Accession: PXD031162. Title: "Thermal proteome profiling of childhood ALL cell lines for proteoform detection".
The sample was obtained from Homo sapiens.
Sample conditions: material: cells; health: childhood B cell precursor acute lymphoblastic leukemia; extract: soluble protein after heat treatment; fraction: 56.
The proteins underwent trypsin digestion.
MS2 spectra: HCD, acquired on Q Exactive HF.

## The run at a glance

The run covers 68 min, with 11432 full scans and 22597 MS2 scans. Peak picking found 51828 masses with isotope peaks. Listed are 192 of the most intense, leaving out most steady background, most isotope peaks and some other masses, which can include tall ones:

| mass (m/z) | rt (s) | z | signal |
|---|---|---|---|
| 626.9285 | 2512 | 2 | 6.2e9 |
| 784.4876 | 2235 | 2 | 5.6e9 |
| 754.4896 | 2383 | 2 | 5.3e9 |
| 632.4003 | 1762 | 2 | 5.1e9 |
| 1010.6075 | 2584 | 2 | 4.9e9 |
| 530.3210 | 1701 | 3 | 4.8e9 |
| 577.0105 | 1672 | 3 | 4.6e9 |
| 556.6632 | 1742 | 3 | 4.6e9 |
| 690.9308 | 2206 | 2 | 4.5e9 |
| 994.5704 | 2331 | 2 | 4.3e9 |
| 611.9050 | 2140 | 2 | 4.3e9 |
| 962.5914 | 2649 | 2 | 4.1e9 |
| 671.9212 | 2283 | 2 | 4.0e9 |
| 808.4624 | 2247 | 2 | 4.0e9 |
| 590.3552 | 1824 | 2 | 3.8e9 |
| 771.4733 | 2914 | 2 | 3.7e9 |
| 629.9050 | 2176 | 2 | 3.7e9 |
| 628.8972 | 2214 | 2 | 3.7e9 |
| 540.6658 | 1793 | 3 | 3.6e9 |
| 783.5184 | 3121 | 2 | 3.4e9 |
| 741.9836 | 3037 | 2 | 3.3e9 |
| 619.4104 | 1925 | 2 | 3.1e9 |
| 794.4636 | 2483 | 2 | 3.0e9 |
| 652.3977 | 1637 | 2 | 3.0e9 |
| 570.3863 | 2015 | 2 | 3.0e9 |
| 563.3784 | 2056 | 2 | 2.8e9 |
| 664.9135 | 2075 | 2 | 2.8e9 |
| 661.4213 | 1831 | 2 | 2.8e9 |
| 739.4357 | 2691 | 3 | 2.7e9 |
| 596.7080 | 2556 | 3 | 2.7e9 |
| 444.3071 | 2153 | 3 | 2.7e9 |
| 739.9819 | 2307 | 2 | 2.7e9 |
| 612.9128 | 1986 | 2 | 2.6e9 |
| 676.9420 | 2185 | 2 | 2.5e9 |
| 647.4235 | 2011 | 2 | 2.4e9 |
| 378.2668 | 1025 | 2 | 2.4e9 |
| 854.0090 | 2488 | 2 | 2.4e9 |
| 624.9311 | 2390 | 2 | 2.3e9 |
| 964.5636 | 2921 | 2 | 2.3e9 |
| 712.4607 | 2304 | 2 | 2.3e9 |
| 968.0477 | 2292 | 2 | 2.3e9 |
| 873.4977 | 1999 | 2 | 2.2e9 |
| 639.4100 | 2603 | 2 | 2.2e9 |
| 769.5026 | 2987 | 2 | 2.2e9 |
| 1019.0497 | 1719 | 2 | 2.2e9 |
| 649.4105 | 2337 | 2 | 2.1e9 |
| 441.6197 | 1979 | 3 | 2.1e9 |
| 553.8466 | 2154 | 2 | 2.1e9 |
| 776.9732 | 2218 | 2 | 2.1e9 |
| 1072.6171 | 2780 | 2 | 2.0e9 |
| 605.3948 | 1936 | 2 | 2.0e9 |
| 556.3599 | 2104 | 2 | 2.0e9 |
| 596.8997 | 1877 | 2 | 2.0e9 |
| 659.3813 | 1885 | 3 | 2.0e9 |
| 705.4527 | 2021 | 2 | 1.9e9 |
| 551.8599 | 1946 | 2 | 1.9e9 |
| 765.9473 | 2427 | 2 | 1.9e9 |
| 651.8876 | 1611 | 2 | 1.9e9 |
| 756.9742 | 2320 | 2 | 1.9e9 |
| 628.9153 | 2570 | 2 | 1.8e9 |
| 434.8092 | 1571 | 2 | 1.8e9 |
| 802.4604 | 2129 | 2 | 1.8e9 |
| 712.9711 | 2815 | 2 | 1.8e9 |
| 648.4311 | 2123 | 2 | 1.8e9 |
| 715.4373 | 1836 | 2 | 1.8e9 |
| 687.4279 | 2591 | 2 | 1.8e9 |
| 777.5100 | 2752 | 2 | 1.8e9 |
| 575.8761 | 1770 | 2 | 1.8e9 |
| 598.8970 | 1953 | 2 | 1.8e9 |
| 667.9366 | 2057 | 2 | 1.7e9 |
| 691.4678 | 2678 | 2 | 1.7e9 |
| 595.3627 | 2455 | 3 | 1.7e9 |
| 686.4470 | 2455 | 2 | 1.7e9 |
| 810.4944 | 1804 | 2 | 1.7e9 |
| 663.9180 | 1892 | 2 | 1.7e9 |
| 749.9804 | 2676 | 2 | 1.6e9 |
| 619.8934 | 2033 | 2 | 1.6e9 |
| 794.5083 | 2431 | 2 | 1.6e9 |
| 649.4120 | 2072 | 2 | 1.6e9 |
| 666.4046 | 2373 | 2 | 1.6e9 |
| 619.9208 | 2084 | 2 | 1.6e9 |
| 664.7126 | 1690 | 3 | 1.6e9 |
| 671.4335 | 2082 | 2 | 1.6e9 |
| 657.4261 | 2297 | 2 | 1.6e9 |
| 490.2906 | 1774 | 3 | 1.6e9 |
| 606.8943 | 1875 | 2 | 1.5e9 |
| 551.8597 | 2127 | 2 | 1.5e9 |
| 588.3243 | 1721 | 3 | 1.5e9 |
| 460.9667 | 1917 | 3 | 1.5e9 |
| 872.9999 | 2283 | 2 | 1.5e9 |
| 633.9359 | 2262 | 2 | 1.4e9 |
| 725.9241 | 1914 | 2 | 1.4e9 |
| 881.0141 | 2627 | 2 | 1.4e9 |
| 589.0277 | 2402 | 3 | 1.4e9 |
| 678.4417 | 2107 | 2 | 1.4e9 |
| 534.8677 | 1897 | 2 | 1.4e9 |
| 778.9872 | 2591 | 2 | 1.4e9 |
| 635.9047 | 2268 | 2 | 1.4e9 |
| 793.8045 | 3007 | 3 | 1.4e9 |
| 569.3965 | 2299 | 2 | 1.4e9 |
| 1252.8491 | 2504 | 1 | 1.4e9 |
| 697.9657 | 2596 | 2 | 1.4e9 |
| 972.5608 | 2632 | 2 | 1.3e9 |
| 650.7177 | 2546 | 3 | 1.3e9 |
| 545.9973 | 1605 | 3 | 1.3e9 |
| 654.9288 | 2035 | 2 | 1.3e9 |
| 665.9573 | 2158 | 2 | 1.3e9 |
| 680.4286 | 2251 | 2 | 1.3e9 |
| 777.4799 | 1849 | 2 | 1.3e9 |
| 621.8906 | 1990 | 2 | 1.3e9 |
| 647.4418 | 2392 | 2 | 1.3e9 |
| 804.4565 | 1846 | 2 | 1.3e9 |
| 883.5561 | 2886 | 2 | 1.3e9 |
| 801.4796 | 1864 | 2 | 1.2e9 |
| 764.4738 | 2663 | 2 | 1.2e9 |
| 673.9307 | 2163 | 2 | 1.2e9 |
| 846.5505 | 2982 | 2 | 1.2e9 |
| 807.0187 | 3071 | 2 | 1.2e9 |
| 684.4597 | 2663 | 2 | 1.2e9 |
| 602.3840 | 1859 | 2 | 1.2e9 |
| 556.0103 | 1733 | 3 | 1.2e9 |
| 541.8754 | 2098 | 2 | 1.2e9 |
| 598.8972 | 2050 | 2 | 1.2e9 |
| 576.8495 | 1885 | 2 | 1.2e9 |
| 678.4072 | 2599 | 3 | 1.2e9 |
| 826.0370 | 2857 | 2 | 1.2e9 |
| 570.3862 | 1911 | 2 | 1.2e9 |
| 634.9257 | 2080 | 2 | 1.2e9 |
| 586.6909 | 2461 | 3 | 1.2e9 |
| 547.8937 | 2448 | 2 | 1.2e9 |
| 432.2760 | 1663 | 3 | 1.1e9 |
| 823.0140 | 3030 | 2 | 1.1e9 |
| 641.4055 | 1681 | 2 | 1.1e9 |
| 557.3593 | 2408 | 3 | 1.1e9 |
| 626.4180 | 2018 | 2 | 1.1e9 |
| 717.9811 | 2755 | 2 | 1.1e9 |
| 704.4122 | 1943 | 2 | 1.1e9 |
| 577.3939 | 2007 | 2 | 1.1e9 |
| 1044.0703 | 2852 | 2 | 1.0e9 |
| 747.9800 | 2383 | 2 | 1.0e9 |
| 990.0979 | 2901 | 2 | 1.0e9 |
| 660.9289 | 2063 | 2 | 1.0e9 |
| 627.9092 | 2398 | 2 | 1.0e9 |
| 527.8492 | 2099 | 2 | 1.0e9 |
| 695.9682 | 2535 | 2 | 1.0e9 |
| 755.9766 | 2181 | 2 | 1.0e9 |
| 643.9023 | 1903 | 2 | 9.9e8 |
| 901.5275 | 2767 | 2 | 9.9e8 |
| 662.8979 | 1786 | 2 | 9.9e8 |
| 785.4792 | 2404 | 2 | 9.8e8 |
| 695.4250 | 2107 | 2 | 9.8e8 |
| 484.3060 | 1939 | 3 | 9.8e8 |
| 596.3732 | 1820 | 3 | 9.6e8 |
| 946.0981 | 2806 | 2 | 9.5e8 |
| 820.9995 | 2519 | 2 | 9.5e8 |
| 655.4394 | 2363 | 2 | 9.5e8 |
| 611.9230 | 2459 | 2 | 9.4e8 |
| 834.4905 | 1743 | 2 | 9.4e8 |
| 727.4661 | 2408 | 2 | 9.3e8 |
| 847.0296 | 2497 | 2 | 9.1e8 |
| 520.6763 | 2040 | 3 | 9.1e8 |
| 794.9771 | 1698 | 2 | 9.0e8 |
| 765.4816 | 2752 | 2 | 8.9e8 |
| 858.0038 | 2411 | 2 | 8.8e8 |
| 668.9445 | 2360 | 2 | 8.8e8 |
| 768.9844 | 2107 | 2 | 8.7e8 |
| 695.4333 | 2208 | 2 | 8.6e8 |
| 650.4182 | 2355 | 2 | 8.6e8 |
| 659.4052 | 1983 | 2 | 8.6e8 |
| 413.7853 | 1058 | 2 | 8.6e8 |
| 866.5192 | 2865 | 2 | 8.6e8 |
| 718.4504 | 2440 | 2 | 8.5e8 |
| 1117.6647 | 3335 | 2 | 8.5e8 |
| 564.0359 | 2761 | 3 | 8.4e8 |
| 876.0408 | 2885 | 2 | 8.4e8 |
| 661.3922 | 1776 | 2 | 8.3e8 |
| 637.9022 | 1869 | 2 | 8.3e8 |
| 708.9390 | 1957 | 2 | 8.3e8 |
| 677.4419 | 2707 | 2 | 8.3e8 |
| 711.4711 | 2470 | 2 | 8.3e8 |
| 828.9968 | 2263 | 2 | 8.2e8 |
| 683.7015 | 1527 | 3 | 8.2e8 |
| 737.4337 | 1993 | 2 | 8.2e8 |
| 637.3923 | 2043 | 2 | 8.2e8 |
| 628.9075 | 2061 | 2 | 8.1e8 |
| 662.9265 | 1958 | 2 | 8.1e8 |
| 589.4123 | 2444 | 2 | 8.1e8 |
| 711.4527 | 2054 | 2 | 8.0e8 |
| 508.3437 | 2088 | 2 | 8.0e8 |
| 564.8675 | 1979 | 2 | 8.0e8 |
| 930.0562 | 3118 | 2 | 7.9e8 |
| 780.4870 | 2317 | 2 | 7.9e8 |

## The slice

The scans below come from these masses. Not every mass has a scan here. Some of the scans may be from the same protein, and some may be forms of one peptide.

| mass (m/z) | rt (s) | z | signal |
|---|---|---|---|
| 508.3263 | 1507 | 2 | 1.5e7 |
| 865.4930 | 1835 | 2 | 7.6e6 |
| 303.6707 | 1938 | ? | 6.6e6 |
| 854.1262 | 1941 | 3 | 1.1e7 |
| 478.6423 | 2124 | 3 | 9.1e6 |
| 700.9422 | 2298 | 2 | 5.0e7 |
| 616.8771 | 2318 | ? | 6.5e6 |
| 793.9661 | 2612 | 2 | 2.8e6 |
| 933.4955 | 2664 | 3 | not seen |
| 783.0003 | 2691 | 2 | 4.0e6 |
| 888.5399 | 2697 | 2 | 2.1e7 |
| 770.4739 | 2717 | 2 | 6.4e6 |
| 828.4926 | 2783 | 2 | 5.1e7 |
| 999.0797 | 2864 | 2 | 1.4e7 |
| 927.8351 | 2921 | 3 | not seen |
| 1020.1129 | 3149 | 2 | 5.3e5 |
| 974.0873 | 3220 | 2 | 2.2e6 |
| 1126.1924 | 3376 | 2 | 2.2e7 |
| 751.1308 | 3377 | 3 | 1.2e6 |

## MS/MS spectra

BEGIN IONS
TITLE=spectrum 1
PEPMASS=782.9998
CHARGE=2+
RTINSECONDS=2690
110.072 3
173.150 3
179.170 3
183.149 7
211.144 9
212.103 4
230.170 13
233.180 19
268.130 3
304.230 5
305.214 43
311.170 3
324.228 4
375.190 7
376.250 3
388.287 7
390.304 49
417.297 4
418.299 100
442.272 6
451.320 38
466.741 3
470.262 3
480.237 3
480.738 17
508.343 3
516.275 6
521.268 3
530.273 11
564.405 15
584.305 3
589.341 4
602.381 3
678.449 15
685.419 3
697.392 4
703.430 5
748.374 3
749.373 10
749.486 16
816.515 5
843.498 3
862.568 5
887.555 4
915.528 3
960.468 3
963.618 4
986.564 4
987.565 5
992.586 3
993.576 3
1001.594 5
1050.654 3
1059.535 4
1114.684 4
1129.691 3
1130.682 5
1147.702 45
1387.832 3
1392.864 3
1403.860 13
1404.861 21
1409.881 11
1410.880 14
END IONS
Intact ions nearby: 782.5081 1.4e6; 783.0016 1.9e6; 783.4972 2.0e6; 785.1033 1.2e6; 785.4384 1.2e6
Candidate peptides:
1) (+304.21)-IPSTLANLK(+304.21), probability 99%
Source protein: DNA transposase THAP9 (THAP9, Q9H5L6)
Ions assigned:
451.32,y1
564.41,y2
678.45,y3
749.49,y4
862.57,y5
963.62,y6
1050.65,y7
1147.70,y8
418.30,b1
602.38,b3
703.43,b4
816.52,b5
887.56,b6
1001.59,b7
1114.68,b8
1129.69,y8-H2O
1130.68,y8-NH3
685.42,b4-H2O
390.30,a1
470.26,int PSTLA
584.31,int PSTLAN
305.21,cleaved tag

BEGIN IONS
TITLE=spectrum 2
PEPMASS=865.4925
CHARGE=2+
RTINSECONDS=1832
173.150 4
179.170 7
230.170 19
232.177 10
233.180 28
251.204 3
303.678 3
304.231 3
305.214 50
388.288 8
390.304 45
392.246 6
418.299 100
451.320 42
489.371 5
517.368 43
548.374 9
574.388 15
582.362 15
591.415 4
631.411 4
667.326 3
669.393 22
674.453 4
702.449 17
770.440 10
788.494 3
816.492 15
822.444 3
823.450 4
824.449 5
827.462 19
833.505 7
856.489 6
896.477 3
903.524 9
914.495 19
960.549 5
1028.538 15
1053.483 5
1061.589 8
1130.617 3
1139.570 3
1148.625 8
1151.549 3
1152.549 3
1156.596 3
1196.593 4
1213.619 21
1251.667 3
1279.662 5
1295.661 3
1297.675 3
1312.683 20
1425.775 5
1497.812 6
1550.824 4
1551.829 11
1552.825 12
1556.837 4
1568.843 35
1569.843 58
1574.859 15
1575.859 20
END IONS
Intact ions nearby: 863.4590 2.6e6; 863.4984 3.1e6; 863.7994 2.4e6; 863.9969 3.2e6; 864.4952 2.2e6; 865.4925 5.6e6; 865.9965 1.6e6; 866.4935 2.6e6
Candidate peptides:
1) (+304.21)-IVGQNSGTSMK(+304.21), probability 99%
Source protein: Threonine synthase-like 1 (THNSL1, Q8IYQ7)
Ions assigned:
451.32,y1
582.36,y2
669.39,y3
770.44,y4
827.46,y5
914.50,y6
1028.54,y7
1156.60,y8
1213.62,y9
1312.68,y10
418.30,b1
517.37,b2
574.39,b3
702.45,b4
816.49,b5
903.52,b6
960.55,b7
1061.59,b8
1148.63,b9
1279.66,b10
896.48,y6-H2O
1139.57,y8-NH3
1196.59,y9-NH3
1295.66,y10-NH3
1130.62,b9-H2O
390.30,a1
489.37,a2
674.45,a4
788.49,a5
1251.67,a10
856.49,prec-H2O^2+
305.21,cleaved tag

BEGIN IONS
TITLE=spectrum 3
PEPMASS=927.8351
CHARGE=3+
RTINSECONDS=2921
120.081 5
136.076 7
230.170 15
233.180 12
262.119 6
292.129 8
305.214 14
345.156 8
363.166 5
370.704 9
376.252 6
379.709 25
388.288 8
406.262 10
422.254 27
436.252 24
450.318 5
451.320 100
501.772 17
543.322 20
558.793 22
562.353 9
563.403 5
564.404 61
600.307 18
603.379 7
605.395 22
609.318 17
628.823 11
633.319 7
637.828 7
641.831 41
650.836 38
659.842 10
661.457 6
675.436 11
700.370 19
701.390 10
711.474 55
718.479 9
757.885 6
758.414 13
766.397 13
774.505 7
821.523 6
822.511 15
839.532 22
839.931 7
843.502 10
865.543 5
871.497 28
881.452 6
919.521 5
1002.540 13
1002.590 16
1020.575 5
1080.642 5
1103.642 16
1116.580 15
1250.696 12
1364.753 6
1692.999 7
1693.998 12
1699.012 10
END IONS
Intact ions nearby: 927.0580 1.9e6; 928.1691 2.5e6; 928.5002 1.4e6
Candidate peptides:
1) (+304.21)-THGTGIMNTTVNFTYQFLK(+304.21), probability 99%
Source protein: WASH complex subunit 4 (WASHC4, Q2M389)
Ions assigned:
451.32,y1
564.40,y2
711.47,y3
839.53,y4
1002.59,y5
1103.64,y6
1364.75,y8
406.26,b1
543.32,b2
701.39,b4
758.41,b5
379.71,b5^2+
871.50,b6
436.25,b6^2+
1002.54,b7
501.77,b7^2+
1116.58,b8
558.79,b8^2+
609.32,b9^2+
659.84,b10^2+
766.40,b12^2+
839.93,b13^2+
821.52,y4-H2O
822.51,y4-NH3
370.70,b5-H2O^2+
600.31,b9-H2O^2+
650.84,b10-H2O^2+
700.37,b11-H2O^2+
757.89,b12-NH3^2+
881.45,b14-H2O^2+
843.50,a6
262.12,int NF
292.13,int YQ
345.16,int NFT-H2O
363.17,int NFT
120.08,Imm-F
136.08,Imm-Y
305.21,cleaved tag

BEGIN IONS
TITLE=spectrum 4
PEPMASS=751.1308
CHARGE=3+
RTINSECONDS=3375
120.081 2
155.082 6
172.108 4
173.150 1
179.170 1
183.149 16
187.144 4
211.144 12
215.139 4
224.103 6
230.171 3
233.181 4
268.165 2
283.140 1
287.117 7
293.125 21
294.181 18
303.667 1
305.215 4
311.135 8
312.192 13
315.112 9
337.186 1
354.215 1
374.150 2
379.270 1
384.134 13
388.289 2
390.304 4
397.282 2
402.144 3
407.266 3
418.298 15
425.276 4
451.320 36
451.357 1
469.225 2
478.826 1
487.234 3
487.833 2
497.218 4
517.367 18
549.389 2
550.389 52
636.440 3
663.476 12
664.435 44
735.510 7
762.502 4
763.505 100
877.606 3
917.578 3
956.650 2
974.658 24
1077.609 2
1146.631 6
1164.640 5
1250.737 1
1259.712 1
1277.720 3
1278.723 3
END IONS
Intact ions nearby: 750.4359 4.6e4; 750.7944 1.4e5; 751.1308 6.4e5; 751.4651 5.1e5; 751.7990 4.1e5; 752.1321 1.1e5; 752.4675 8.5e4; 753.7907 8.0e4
Candidate peptides:
1) (+304.21)-IVFVPGC(+57.02)SIPLTIVK(+304.21), probability 99%
Source protein: Arginine--tRNA ligase, cytoplasmic (RARS1, P54136)
Ions assigned:
451.32,y1
550.39,y2
663.48,y3
877.61,y5
974.66,y6
487.83,y6^2+
418.30,b1
517.37,b2
664.44,b3
763.51,b4
917.58,b6
1077.61,b7
1164.64,b8
1277.72,b9
956.65,y6-H2O
478.83,y6-H2O^2+
1146.63,b8-H2O
1259.71,b9-H2O
390.30,a1
636.44,a3
735.51,a4
155.08,int PG
183.15,int IP-CO
187.14,int LT-CO
211.14,int IP
215.14,int LT
294.18,int PLT-H2O
312.19,int PLT
315.11,int PGC(+57.02)
402.14,int PGC(+57.02)S
425.28,int IPLT
120.08,Imm-F
305.22,cleaved tag
1278.72,b9 13C

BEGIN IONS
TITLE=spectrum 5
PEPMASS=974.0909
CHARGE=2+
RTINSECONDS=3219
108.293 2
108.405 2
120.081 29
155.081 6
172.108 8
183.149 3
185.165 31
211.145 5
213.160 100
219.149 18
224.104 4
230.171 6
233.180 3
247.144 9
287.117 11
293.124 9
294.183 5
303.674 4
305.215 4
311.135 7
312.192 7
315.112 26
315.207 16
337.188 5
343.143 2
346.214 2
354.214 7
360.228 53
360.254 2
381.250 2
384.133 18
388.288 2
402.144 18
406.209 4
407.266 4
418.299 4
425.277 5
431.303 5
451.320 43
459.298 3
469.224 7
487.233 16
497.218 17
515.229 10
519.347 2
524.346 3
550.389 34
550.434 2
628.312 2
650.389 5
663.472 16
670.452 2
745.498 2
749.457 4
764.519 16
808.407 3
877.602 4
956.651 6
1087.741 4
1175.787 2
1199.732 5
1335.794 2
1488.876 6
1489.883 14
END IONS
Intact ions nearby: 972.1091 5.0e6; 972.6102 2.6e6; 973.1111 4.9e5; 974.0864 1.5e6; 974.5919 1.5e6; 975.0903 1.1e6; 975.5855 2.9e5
Relative to scan 4, this peptide measures about 304.20 Da lighter. Shared peaks include scan 4's y1, y2, y3 and y5. Shifted by that mass: scan 4's b2 to 213.16, b3 to 360.23, b4 to 459.30.
Candidate peptides:
1) IVFVPGC(+57.02)SIPLTIVK(+304.21), probability 99%
Source protein: Arginine--tRNA ligase, cytoplasmic (RARS1, P54136)
Ions assigned:
451.32,y1
550.39,y2
663.47,y3
764.52,y4
877.60,y5
1087.74,y7
1488.88,y11
213.16,b2
360.23,b3
459.30,b4
956.65,y6-H2O
185.17,a2
431.30,a4
155.08,int PG
183.15,int IP-CO
211.15,int IP
219.15,int VF-CO
247.14,int VF
294.18,int PLT-H2O
312.19,int PLT
315.11,int PGC(+57.02)
346.21,int VFV
402.14,int PGC(+57.02)S
425.28,int IPLT
515.23,int PGC(+57.02)SI
524.35,int PLTIV
120.08,Imm-F
305.22,cleaved tag

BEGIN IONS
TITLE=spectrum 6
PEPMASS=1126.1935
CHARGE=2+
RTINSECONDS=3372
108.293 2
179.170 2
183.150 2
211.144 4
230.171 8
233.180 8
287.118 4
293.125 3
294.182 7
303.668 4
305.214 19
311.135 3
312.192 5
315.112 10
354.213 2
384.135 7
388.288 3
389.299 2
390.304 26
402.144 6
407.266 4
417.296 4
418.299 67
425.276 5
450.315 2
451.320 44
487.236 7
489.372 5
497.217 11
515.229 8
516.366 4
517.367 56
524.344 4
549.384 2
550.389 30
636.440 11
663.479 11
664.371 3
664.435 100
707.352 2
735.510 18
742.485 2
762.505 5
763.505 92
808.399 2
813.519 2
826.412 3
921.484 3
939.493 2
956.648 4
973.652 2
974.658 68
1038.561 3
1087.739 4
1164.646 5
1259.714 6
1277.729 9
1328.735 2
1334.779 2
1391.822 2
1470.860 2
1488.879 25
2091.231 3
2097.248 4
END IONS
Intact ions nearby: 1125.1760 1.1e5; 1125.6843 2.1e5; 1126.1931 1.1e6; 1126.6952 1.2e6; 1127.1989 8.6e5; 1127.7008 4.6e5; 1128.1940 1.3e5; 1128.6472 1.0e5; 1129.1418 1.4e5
Same neutral mass as scan 4, at another charge and at about the same time. Recurring here: scan 4's b3, b4, b8, b9, y1, y2, y3 and y6.
Candidate peptides:
1) (+304.21)-IVFVPGC(+57.02)SIPLTIVK(+304.21), probability 99%
Source protein: Arginine--tRNA ligase, cytoplasmic (RARS1, P54136)
Ions assigned:
451.32,y1
550.39,y2
663.48,y3
974.66,y6
1087.74,y7
1391.82,y10
1488.88,y11
418.30,b1
517.37,b2
664.44,b3
763.51,b4
1164.65,b8
1277.73,b9
956.65,y6-H2O
1470.86,y11-H2O
1259.71,b9-H2O
390.30,a1
489.37,a2
636.44,a3
735.51,a4
183.15,int IP-CO
211.14,int IP
294.18,int PLT-H2O
312.19,int PLT
315.11,int PGC(+57.02)
402.14,int PGC(+57.02)S
425.28,int IPLT
515.23,int PGC(+57.02)SI
524.34,int PLTIV
305.21,cleaved tag

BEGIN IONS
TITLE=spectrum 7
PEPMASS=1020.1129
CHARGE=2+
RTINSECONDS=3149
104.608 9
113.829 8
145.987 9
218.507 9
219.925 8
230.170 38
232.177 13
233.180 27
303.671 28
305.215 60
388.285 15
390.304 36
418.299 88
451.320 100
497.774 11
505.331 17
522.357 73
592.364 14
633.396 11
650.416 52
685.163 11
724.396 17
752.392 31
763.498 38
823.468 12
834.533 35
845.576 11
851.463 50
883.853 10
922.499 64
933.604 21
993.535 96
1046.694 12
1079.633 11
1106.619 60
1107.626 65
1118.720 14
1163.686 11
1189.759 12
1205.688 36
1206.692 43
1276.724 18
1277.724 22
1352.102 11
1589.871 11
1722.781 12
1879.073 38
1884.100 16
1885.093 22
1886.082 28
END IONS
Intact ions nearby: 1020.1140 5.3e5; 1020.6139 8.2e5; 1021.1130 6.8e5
Candidate peptides:
1) (+304.21)-LSSC(+57.02)VAALVALQAK(+304.21), probability 99%
Source protein: Zinc finger protein 592 (ZNF592, Q92610)
Ions assigned:
451.32,y1
522.36,y2
650.42,y3
763.50,y4
834.53,y5
933.60,y6
1046.69,y7
418.30,b1
505.33,b2
592.36,b3
752.39,b4
851.46,b5
922.50,b6
993.54,b7
1106.62,b8
1205.69,b9
1276.72,b10
633.40,y3-NH3
390.30,a1
724.40,a4
823.47,a5
305.22,cleaved tag
1107.63,b8 13C
1206.69,b9 13C
1277.72,b10 13C

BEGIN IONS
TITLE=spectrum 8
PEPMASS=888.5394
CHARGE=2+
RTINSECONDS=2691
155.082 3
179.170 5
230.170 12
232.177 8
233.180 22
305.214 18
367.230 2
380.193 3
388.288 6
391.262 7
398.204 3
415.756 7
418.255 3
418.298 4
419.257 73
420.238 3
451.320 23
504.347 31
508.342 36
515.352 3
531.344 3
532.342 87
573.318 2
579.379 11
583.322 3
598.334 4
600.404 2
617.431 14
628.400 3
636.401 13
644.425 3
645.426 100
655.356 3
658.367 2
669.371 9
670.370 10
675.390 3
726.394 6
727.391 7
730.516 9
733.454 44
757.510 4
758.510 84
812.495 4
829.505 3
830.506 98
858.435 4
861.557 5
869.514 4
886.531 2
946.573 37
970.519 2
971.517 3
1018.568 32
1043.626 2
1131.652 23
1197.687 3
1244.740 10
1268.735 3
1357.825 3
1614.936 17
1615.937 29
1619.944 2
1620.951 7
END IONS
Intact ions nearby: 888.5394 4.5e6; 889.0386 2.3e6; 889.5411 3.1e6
Candidate peptides:
1) (+304.21)-NIILMGPPGAGK(+304.21), probability 99%
Source protein: Threonine synthase-like 1 (THNSL1, Q8IYQ7)
Ions assigned:
451.32,y1
508.34,y2
579.38,y3
636.40,y4
733.45,y5
830.51,y6
415.76,y6^2+
1018.57,y8
1131.65,y9
1244.74,y10
1357.83,y11
419.26,b1
532.34,b2
645.43,b3
758.51,b4
946.57,b6
1043.63,b7
1268.74,b10
628.40,b3-NH3
391.26,a1
504.35,a2
617.43,a3
730.52,a4
155.08,int GP
380.19,int PPGAG
305.21,cleaved tag

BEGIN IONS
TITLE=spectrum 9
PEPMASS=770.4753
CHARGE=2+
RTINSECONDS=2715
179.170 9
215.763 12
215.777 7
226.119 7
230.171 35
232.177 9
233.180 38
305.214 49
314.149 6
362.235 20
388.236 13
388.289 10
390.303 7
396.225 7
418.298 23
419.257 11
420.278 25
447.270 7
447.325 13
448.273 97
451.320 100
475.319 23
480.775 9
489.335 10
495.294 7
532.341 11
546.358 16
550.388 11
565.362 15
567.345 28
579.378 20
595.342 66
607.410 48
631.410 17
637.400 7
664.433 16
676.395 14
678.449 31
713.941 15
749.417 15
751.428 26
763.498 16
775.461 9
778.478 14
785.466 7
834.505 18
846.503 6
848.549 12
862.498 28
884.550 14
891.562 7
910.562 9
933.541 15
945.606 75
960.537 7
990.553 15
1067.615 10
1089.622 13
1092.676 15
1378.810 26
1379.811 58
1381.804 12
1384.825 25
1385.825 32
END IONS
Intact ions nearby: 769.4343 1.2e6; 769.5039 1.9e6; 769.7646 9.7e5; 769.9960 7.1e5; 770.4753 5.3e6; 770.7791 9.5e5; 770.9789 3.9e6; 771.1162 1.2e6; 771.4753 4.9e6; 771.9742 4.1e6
Candidate peptides:
1) (+304.21)-E(+14.02)FPGLAGVK(+304.21), probability 90%
Source protein: Thioredoxin domain-containing protein 5 (TXNDC5, Q8NBS9)
Ions assigned:
451.32,y1
550.39,y2
607.41,y3
678.45,y4
848.55,y6
945.61,y7
1092.68,y8
448.27,b1
595.34,b2
749.42,b4
862.50,b5
933.54,b6
990.55,b7
1089.62,b8
420.28,a1
567.35,a2
834.51,a5
396.23,int PGLAG
495.29,int PGLAGV
305.21,cleaved tag

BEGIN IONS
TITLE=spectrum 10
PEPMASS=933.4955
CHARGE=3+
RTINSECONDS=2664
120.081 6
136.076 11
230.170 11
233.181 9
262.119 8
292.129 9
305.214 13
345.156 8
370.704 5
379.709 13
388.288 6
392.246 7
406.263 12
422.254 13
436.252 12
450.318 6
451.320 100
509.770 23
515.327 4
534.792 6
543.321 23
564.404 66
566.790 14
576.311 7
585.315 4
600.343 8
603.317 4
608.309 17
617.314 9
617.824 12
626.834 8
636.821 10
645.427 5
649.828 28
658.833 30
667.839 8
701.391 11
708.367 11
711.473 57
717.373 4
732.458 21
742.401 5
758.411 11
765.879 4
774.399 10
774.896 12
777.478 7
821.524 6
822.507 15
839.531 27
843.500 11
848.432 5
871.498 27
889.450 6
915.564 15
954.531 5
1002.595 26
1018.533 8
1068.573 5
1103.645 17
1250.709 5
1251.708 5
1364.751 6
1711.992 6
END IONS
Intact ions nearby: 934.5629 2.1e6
Relative to scan 3, this peptide measures about 16.98 Da heavier. Recurring here: scan 3's b6, b6^2+, y1, y2, y3, y4, y5 and y6.
Candidate peptides:
1) (+304.21)-THGTGIM(+15.99)NTTVN(+0.98)FTYQFLK(+304.21), probability 65%
2) (+304.21)-THGTGIM(+15.99)NTTVNFTYQFLK(+304.21) selected as M+1, probability 25%
A deamidated peptide is hard to tell from a heavier isotope of the unmodified one.
Source protein: WASH complex subunit 4 (WASHC4, Q2M389)
Ions assigned (best match):
451.32,y1
564.40,y2
711.47,y3
839.53,y4
1002.60,y5
1103.65,y6
1250.71,y7
406.26,b1
543.32,b2
600.34,b3
701.39,b4
758.41,b5
379.71,b5^2+
871.50,b6
436.25,b6^2+
1018.53,b7
509.77,b7^2+
566.79,b8^2+
617.31,b9^2+
667.84,b10^2+
717.37,b11^2+
821.52,y4-H2O
822.51,y4-NH3
370.70,b5-H2O^2+
954.53,b7-CH4SO
1068.57,b8-CH4SO
608.31,b9-H2O^2+
658.83,b10-H2O^2+
708.37,b11-H2O^2+
765.88,b12-H2O^2+
515.33,a2
843.50,a6
292.13,int YQ
120.08,Imm-F
136.08,Imm-Y
305.21,cleaved tag
1251.71,y7 13C

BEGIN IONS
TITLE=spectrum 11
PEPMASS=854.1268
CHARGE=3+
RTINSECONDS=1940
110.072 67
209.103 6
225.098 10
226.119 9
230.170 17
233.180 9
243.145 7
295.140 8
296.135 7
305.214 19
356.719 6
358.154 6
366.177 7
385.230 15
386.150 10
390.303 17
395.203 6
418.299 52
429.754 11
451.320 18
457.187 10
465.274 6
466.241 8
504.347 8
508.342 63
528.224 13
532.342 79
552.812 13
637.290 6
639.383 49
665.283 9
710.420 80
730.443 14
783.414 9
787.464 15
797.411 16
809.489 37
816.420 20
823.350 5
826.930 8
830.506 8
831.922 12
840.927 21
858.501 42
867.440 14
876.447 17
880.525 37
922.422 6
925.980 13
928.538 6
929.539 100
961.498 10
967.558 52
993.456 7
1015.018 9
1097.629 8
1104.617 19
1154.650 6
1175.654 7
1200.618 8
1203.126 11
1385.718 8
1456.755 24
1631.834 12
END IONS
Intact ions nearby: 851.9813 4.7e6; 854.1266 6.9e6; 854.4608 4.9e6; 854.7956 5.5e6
Candidate peptides:
1) (+304.21)-LNPTGAAPAGC(+57.02)AAHSAVAMGK(+304.21), probability 99%
Source protein: Rab9 effector protein with kelch motifs (RABEPK, Q7Z6M1)
Ions assigned:
451.32,y1
508.34,y2
639.38,y3
710.42,y4
809.49,y5
880.53,y6
967.56,y7
1104.62,y8
552.81,y8^2+
1175.65,y9
1631.83,y14
816.42,y14^2+
1015.02,y19^2+
418.30,b1
532.34,b2
730.44,b4
787.46,b5
858.50,b6
929.54,b7
1097.63,b9
1154.65,b10
1385.72,b12
1456.76,b13
797.41,b14^2+
840.93,b15^2+
876.45,b16^2+
925.98,b17^2+
961.50,b18^2+
831.92,b15-H2O^2+
867.44,b16-H2O^2+
390.30,a1
504.35,a2
830.51,a6
209.10,int AH
225.10,int HS
226.12,int PAG
296.14,int AHS
386.15,int PAGC(+57.02)
395.20,int HSAV
457.19,int PAGC(+57.02)A
528.22,int PAGC(+57.02)AA
110.07,Imm-H
305.21,cleaved tag

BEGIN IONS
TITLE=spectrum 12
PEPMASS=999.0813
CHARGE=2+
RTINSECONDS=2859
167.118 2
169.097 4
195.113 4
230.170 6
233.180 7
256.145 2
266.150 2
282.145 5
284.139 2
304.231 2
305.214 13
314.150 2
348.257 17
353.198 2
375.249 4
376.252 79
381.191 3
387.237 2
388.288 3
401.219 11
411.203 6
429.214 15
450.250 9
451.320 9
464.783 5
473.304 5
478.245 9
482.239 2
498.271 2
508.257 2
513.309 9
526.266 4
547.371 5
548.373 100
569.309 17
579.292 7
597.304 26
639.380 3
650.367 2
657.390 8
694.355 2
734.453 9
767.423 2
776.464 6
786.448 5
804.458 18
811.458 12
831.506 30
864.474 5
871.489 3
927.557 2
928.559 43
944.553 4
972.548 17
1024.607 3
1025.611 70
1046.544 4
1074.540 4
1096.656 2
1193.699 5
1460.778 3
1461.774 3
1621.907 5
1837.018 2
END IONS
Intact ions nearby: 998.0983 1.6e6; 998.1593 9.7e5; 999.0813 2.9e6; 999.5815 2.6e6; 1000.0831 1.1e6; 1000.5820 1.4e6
Candidate peptides:
1) (+304.21)-APPSFPAPPPWPK(+304.21), probability 99%
Source protein: Fibrosin-1-like protein (FBRSL1, Q9HCM7)
Ions assigned:
451.32,y1
548.37,y2
734.45,y3
831.51,y4
928.56,y5
1025.61,y6
513.31,y6^2+
1096.66,y7
1193.70,y8
1621.91,y12
811.46,y12^2+
376.25,b1
473.30,b2
657.39,b4
804.46,b5
972.55,b7
639.38,b4-H2O
786.45,b5-H2O
348.26,a1
776.46,a5
944.55,a7
167.12,int PP-CO
169.10,int PA
195.11,int PP
256.15,int PW-CO
266.15,int PAP
282.15,int PPS
284.14,int PW
381.19,int PPW
429.21,int PPSF
478.25,int PPPW
526.27,int PPSFP
597.30,int PPSFPA
305.21,cleaved tag

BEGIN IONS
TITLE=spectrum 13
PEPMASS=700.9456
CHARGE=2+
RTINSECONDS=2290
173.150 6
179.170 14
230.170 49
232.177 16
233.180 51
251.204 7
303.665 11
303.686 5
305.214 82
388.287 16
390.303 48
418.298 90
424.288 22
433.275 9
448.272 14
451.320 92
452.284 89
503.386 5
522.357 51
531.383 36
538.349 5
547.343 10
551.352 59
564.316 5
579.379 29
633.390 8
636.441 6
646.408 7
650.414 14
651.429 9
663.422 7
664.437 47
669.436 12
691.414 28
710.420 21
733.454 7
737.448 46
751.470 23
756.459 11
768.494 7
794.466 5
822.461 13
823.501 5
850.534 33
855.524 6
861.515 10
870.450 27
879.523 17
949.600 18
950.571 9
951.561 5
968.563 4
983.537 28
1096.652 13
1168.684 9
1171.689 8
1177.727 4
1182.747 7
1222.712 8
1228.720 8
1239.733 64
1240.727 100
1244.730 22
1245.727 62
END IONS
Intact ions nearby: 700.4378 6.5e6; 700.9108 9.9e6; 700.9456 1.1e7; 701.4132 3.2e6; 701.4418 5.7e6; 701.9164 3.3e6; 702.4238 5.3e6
Candidate peptides:
1) (+304.21)-FVLSQAK(+304.21), probability 90%
Source protein: Thioredoxin domain-containing protein 5 (TXNDC5, Q8NBS9)
Ions assigned:
451.32,y1
522.36,y2
650.41,y3
737.45,y4
850.53,y5
949.60,y6
452.28,b1
551.35,b2
664.44,b3
751.47,b4
879.52,b5
950.57,b6
633.39,y3-NH3
733.45,b4-H2O
861.52,b5-H2O
424.29,a1
636.44,a3
305.21,cleaved tag
Further peaks fit a co-eluting peptide: (+304.21)-IIC(+57.02)MGAK(+304.21)/2 at m/z 700.92, with b2 531.38, y3 579.38, b3 691.41, y4 710.42, b4 822.46, y5 870.45, y6 983.54

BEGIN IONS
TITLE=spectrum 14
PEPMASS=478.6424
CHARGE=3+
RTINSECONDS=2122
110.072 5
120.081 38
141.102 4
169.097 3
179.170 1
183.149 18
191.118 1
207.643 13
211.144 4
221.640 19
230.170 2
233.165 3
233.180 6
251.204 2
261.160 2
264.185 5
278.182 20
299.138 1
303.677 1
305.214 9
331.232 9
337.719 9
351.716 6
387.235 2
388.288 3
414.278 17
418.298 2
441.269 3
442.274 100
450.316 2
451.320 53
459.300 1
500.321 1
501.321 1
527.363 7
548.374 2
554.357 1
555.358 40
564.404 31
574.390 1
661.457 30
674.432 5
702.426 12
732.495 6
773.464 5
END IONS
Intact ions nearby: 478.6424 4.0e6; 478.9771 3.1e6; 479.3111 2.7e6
Candidate peptides:
1) (+304.21)-HLFAPLK(+304.21), probability 99%
Source protein: DNA (cytosine-5)-methyltransferase 3A (DNMT3A, Q9Y6K1) (or a close relative)
Ions assigned:
451.32,y1
564.40,y2
661.46,y3
331.23,y3^2+
732.50,y4
442.27,b1
221.64,b1^2+
555.36,b2
278.18,b2^2+
702.43,b3
351.72,b3^2+
773.46,b4
387.24,b4^2+
414.28,a1
527.36,a2
674.43,a3
141.10,int AP-CO
169.10,int AP
183.15,int PL-CO
211.14,int PL
233.17,int LF-CO
261.16,int LF
110.07,Imm-H
120.08,Imm-F
305.21,cleaved tag

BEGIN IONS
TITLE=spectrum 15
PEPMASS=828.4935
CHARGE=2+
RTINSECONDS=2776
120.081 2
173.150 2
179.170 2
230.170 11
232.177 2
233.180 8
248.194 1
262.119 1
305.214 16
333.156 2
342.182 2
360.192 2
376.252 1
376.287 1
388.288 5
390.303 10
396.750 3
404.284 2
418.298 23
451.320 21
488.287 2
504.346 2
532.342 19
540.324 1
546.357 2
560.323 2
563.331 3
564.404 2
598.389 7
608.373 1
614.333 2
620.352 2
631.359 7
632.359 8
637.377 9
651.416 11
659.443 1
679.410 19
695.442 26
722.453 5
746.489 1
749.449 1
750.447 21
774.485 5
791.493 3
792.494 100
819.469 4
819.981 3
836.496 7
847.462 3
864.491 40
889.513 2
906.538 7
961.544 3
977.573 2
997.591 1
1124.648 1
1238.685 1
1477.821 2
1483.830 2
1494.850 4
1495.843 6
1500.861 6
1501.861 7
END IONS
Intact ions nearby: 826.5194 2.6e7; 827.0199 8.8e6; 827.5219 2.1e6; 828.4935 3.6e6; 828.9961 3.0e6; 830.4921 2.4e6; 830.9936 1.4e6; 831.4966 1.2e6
Candidate peptides:
1) (+304.21)-LNFANPPFK(+304.21), probability 99%
Source protein: Dual specificity mitogen-activated protein kinase kinase 4 (MAP2K4, P45985)
Ions assigned:
451.32,y1
598.39,y2
695.44,y3
792.49,y4
396.75,y4^2+
906.54,y5
977.57,y6
1124.65,y7
1238.69,y8
418.30,b1
532.34,b2
679.41,b3
750.45,b4
864.49,b5
961.54,b6
774.49,y4-H2O
889.51,y5-NH3
847.46,b5-NH3
390.30,a1
504.35,a2
651.42,a3
722.45,a4
836.50,a5
819.98,prec-NH3^2+
262.12,int NF
333.16,int NFA
342.18,int PPF
120.08,Imm-F
305.21,cleaved tag

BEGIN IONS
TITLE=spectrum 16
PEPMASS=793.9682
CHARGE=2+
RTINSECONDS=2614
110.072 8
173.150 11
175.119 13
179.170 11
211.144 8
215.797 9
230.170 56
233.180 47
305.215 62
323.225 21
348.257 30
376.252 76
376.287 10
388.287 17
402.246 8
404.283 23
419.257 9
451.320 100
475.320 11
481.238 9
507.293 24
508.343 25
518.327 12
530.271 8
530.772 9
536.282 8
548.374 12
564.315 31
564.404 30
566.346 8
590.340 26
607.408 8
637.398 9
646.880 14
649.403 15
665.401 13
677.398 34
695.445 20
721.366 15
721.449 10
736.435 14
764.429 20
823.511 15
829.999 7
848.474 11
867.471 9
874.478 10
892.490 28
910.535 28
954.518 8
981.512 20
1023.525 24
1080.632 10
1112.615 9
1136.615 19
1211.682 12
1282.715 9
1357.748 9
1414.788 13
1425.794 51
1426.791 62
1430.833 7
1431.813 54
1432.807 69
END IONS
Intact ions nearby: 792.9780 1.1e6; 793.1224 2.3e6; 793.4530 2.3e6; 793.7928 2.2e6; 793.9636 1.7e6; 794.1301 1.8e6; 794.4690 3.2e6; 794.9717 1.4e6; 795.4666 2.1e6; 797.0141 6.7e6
Candidate peptides:
1) (+304.21)-AMGISQMLK(+304.21), probability 99%
Source protein: Arginine--tRNA ligase, cytoplasmic (RARS1, P54136)
Ions assigned:
451.32,y1
564.40,y2
695.45,y3
823.51,y4
910.54,y5
1080.63,y7
1211.68,y8
376.25,b1
507.29,b2
564.32,b3
677.40,b4
764.43,b5
892.49,b6
1023.53,b7
1136.62,b8
874.48,b6-H2O
348.26,a1
649.40,a4
736.44,a5
305.22,cleaved tag

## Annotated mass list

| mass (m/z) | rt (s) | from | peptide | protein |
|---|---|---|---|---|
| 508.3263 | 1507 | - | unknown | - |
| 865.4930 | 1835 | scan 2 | (+304.21)-IVGQNSGTSMK(+304.21) | THNSL1 |
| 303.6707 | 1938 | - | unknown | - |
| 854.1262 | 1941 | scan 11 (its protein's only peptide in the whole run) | (+304.21)-LNPTGAAPAGC(+57.02)AAHSAVAMGK(+304.21) | RABEPK (rests on one peptide) |
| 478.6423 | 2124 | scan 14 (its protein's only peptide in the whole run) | (+304.21)-HLFAPLK(+304.21) | DNMT3A (or a close relative) (rests on one peptide) |
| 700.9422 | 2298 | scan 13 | (+304.21)-FVLSQAK(+304.21) | TXNDC5 |
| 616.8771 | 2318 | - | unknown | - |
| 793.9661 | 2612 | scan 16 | (+304.21)-AMGISQMLK(+304.21) | RARS1 |
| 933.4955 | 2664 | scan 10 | (+304.21)-THGTGIM(+15.99)NTTVN(+0.98)FTYQFLK(+304.21) (uncertain) | WASHC4 |
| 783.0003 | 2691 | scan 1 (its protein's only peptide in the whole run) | (+304.21)-IPSTLANLK(+304.21) | THAP9 (rests on one peptide) |
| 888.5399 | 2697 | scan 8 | (+304.21)-NIILMGPPGAGK(+304.21) | THNSL1 |
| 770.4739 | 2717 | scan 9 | (+304.21)-E(+14.02)FPGLAGVK(+304.21) | TXNDC5 |
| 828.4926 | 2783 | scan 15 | (+304.21)-LNFANPPFK(+304.21) | MAP2K4 |
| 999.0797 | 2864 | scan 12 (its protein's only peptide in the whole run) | (+304.21)-APPSFPAPPPWPK(+304.21) | FBRSL1 (rests on one peptide) |
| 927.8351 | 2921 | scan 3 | (+304.21)-THGTGIMNTTVNFTYQFLK(+304.21) | WASHC4 |
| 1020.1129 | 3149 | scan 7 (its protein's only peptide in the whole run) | (+304.21)-LSSC(+57.02)VAALVALQAK(+304.21) | ZNF592 (rests on one peptide) |
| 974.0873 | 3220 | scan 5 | IVFVPGC(+57.02)SIPLTIVK(+304.21) | RARS1 |
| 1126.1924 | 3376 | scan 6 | (+304.21)-IVFVPGC(+57.02)SIPLTIVK(+304.21) | RARS1 |
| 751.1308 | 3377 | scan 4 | (+304.21)-IVFVPGC(+57.02)SIPLTIVK(+304.21) | RARS1 |

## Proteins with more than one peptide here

- Scans 2 and 8: 2 peptides of Threonine synthase-like 1 (THNSL1, Q8IYQ7). These scans cover residues 57-68 and 173-183 of its 743 residues.
- Scans 4, 5, 6 and 16: 2 peptides of Arginine--tRNA ligase, cytoplasmic (RARS1, P54136). These scans cover residues 118-126 and 363-377 of its 660 residues.
- Scans 9 and 13: 2 peptides of Thioredoxin domain-containing protein 5 (TXNDC5, Q8NBS9). These scans cover residues 367-375 and 423-429 of its 432 residues.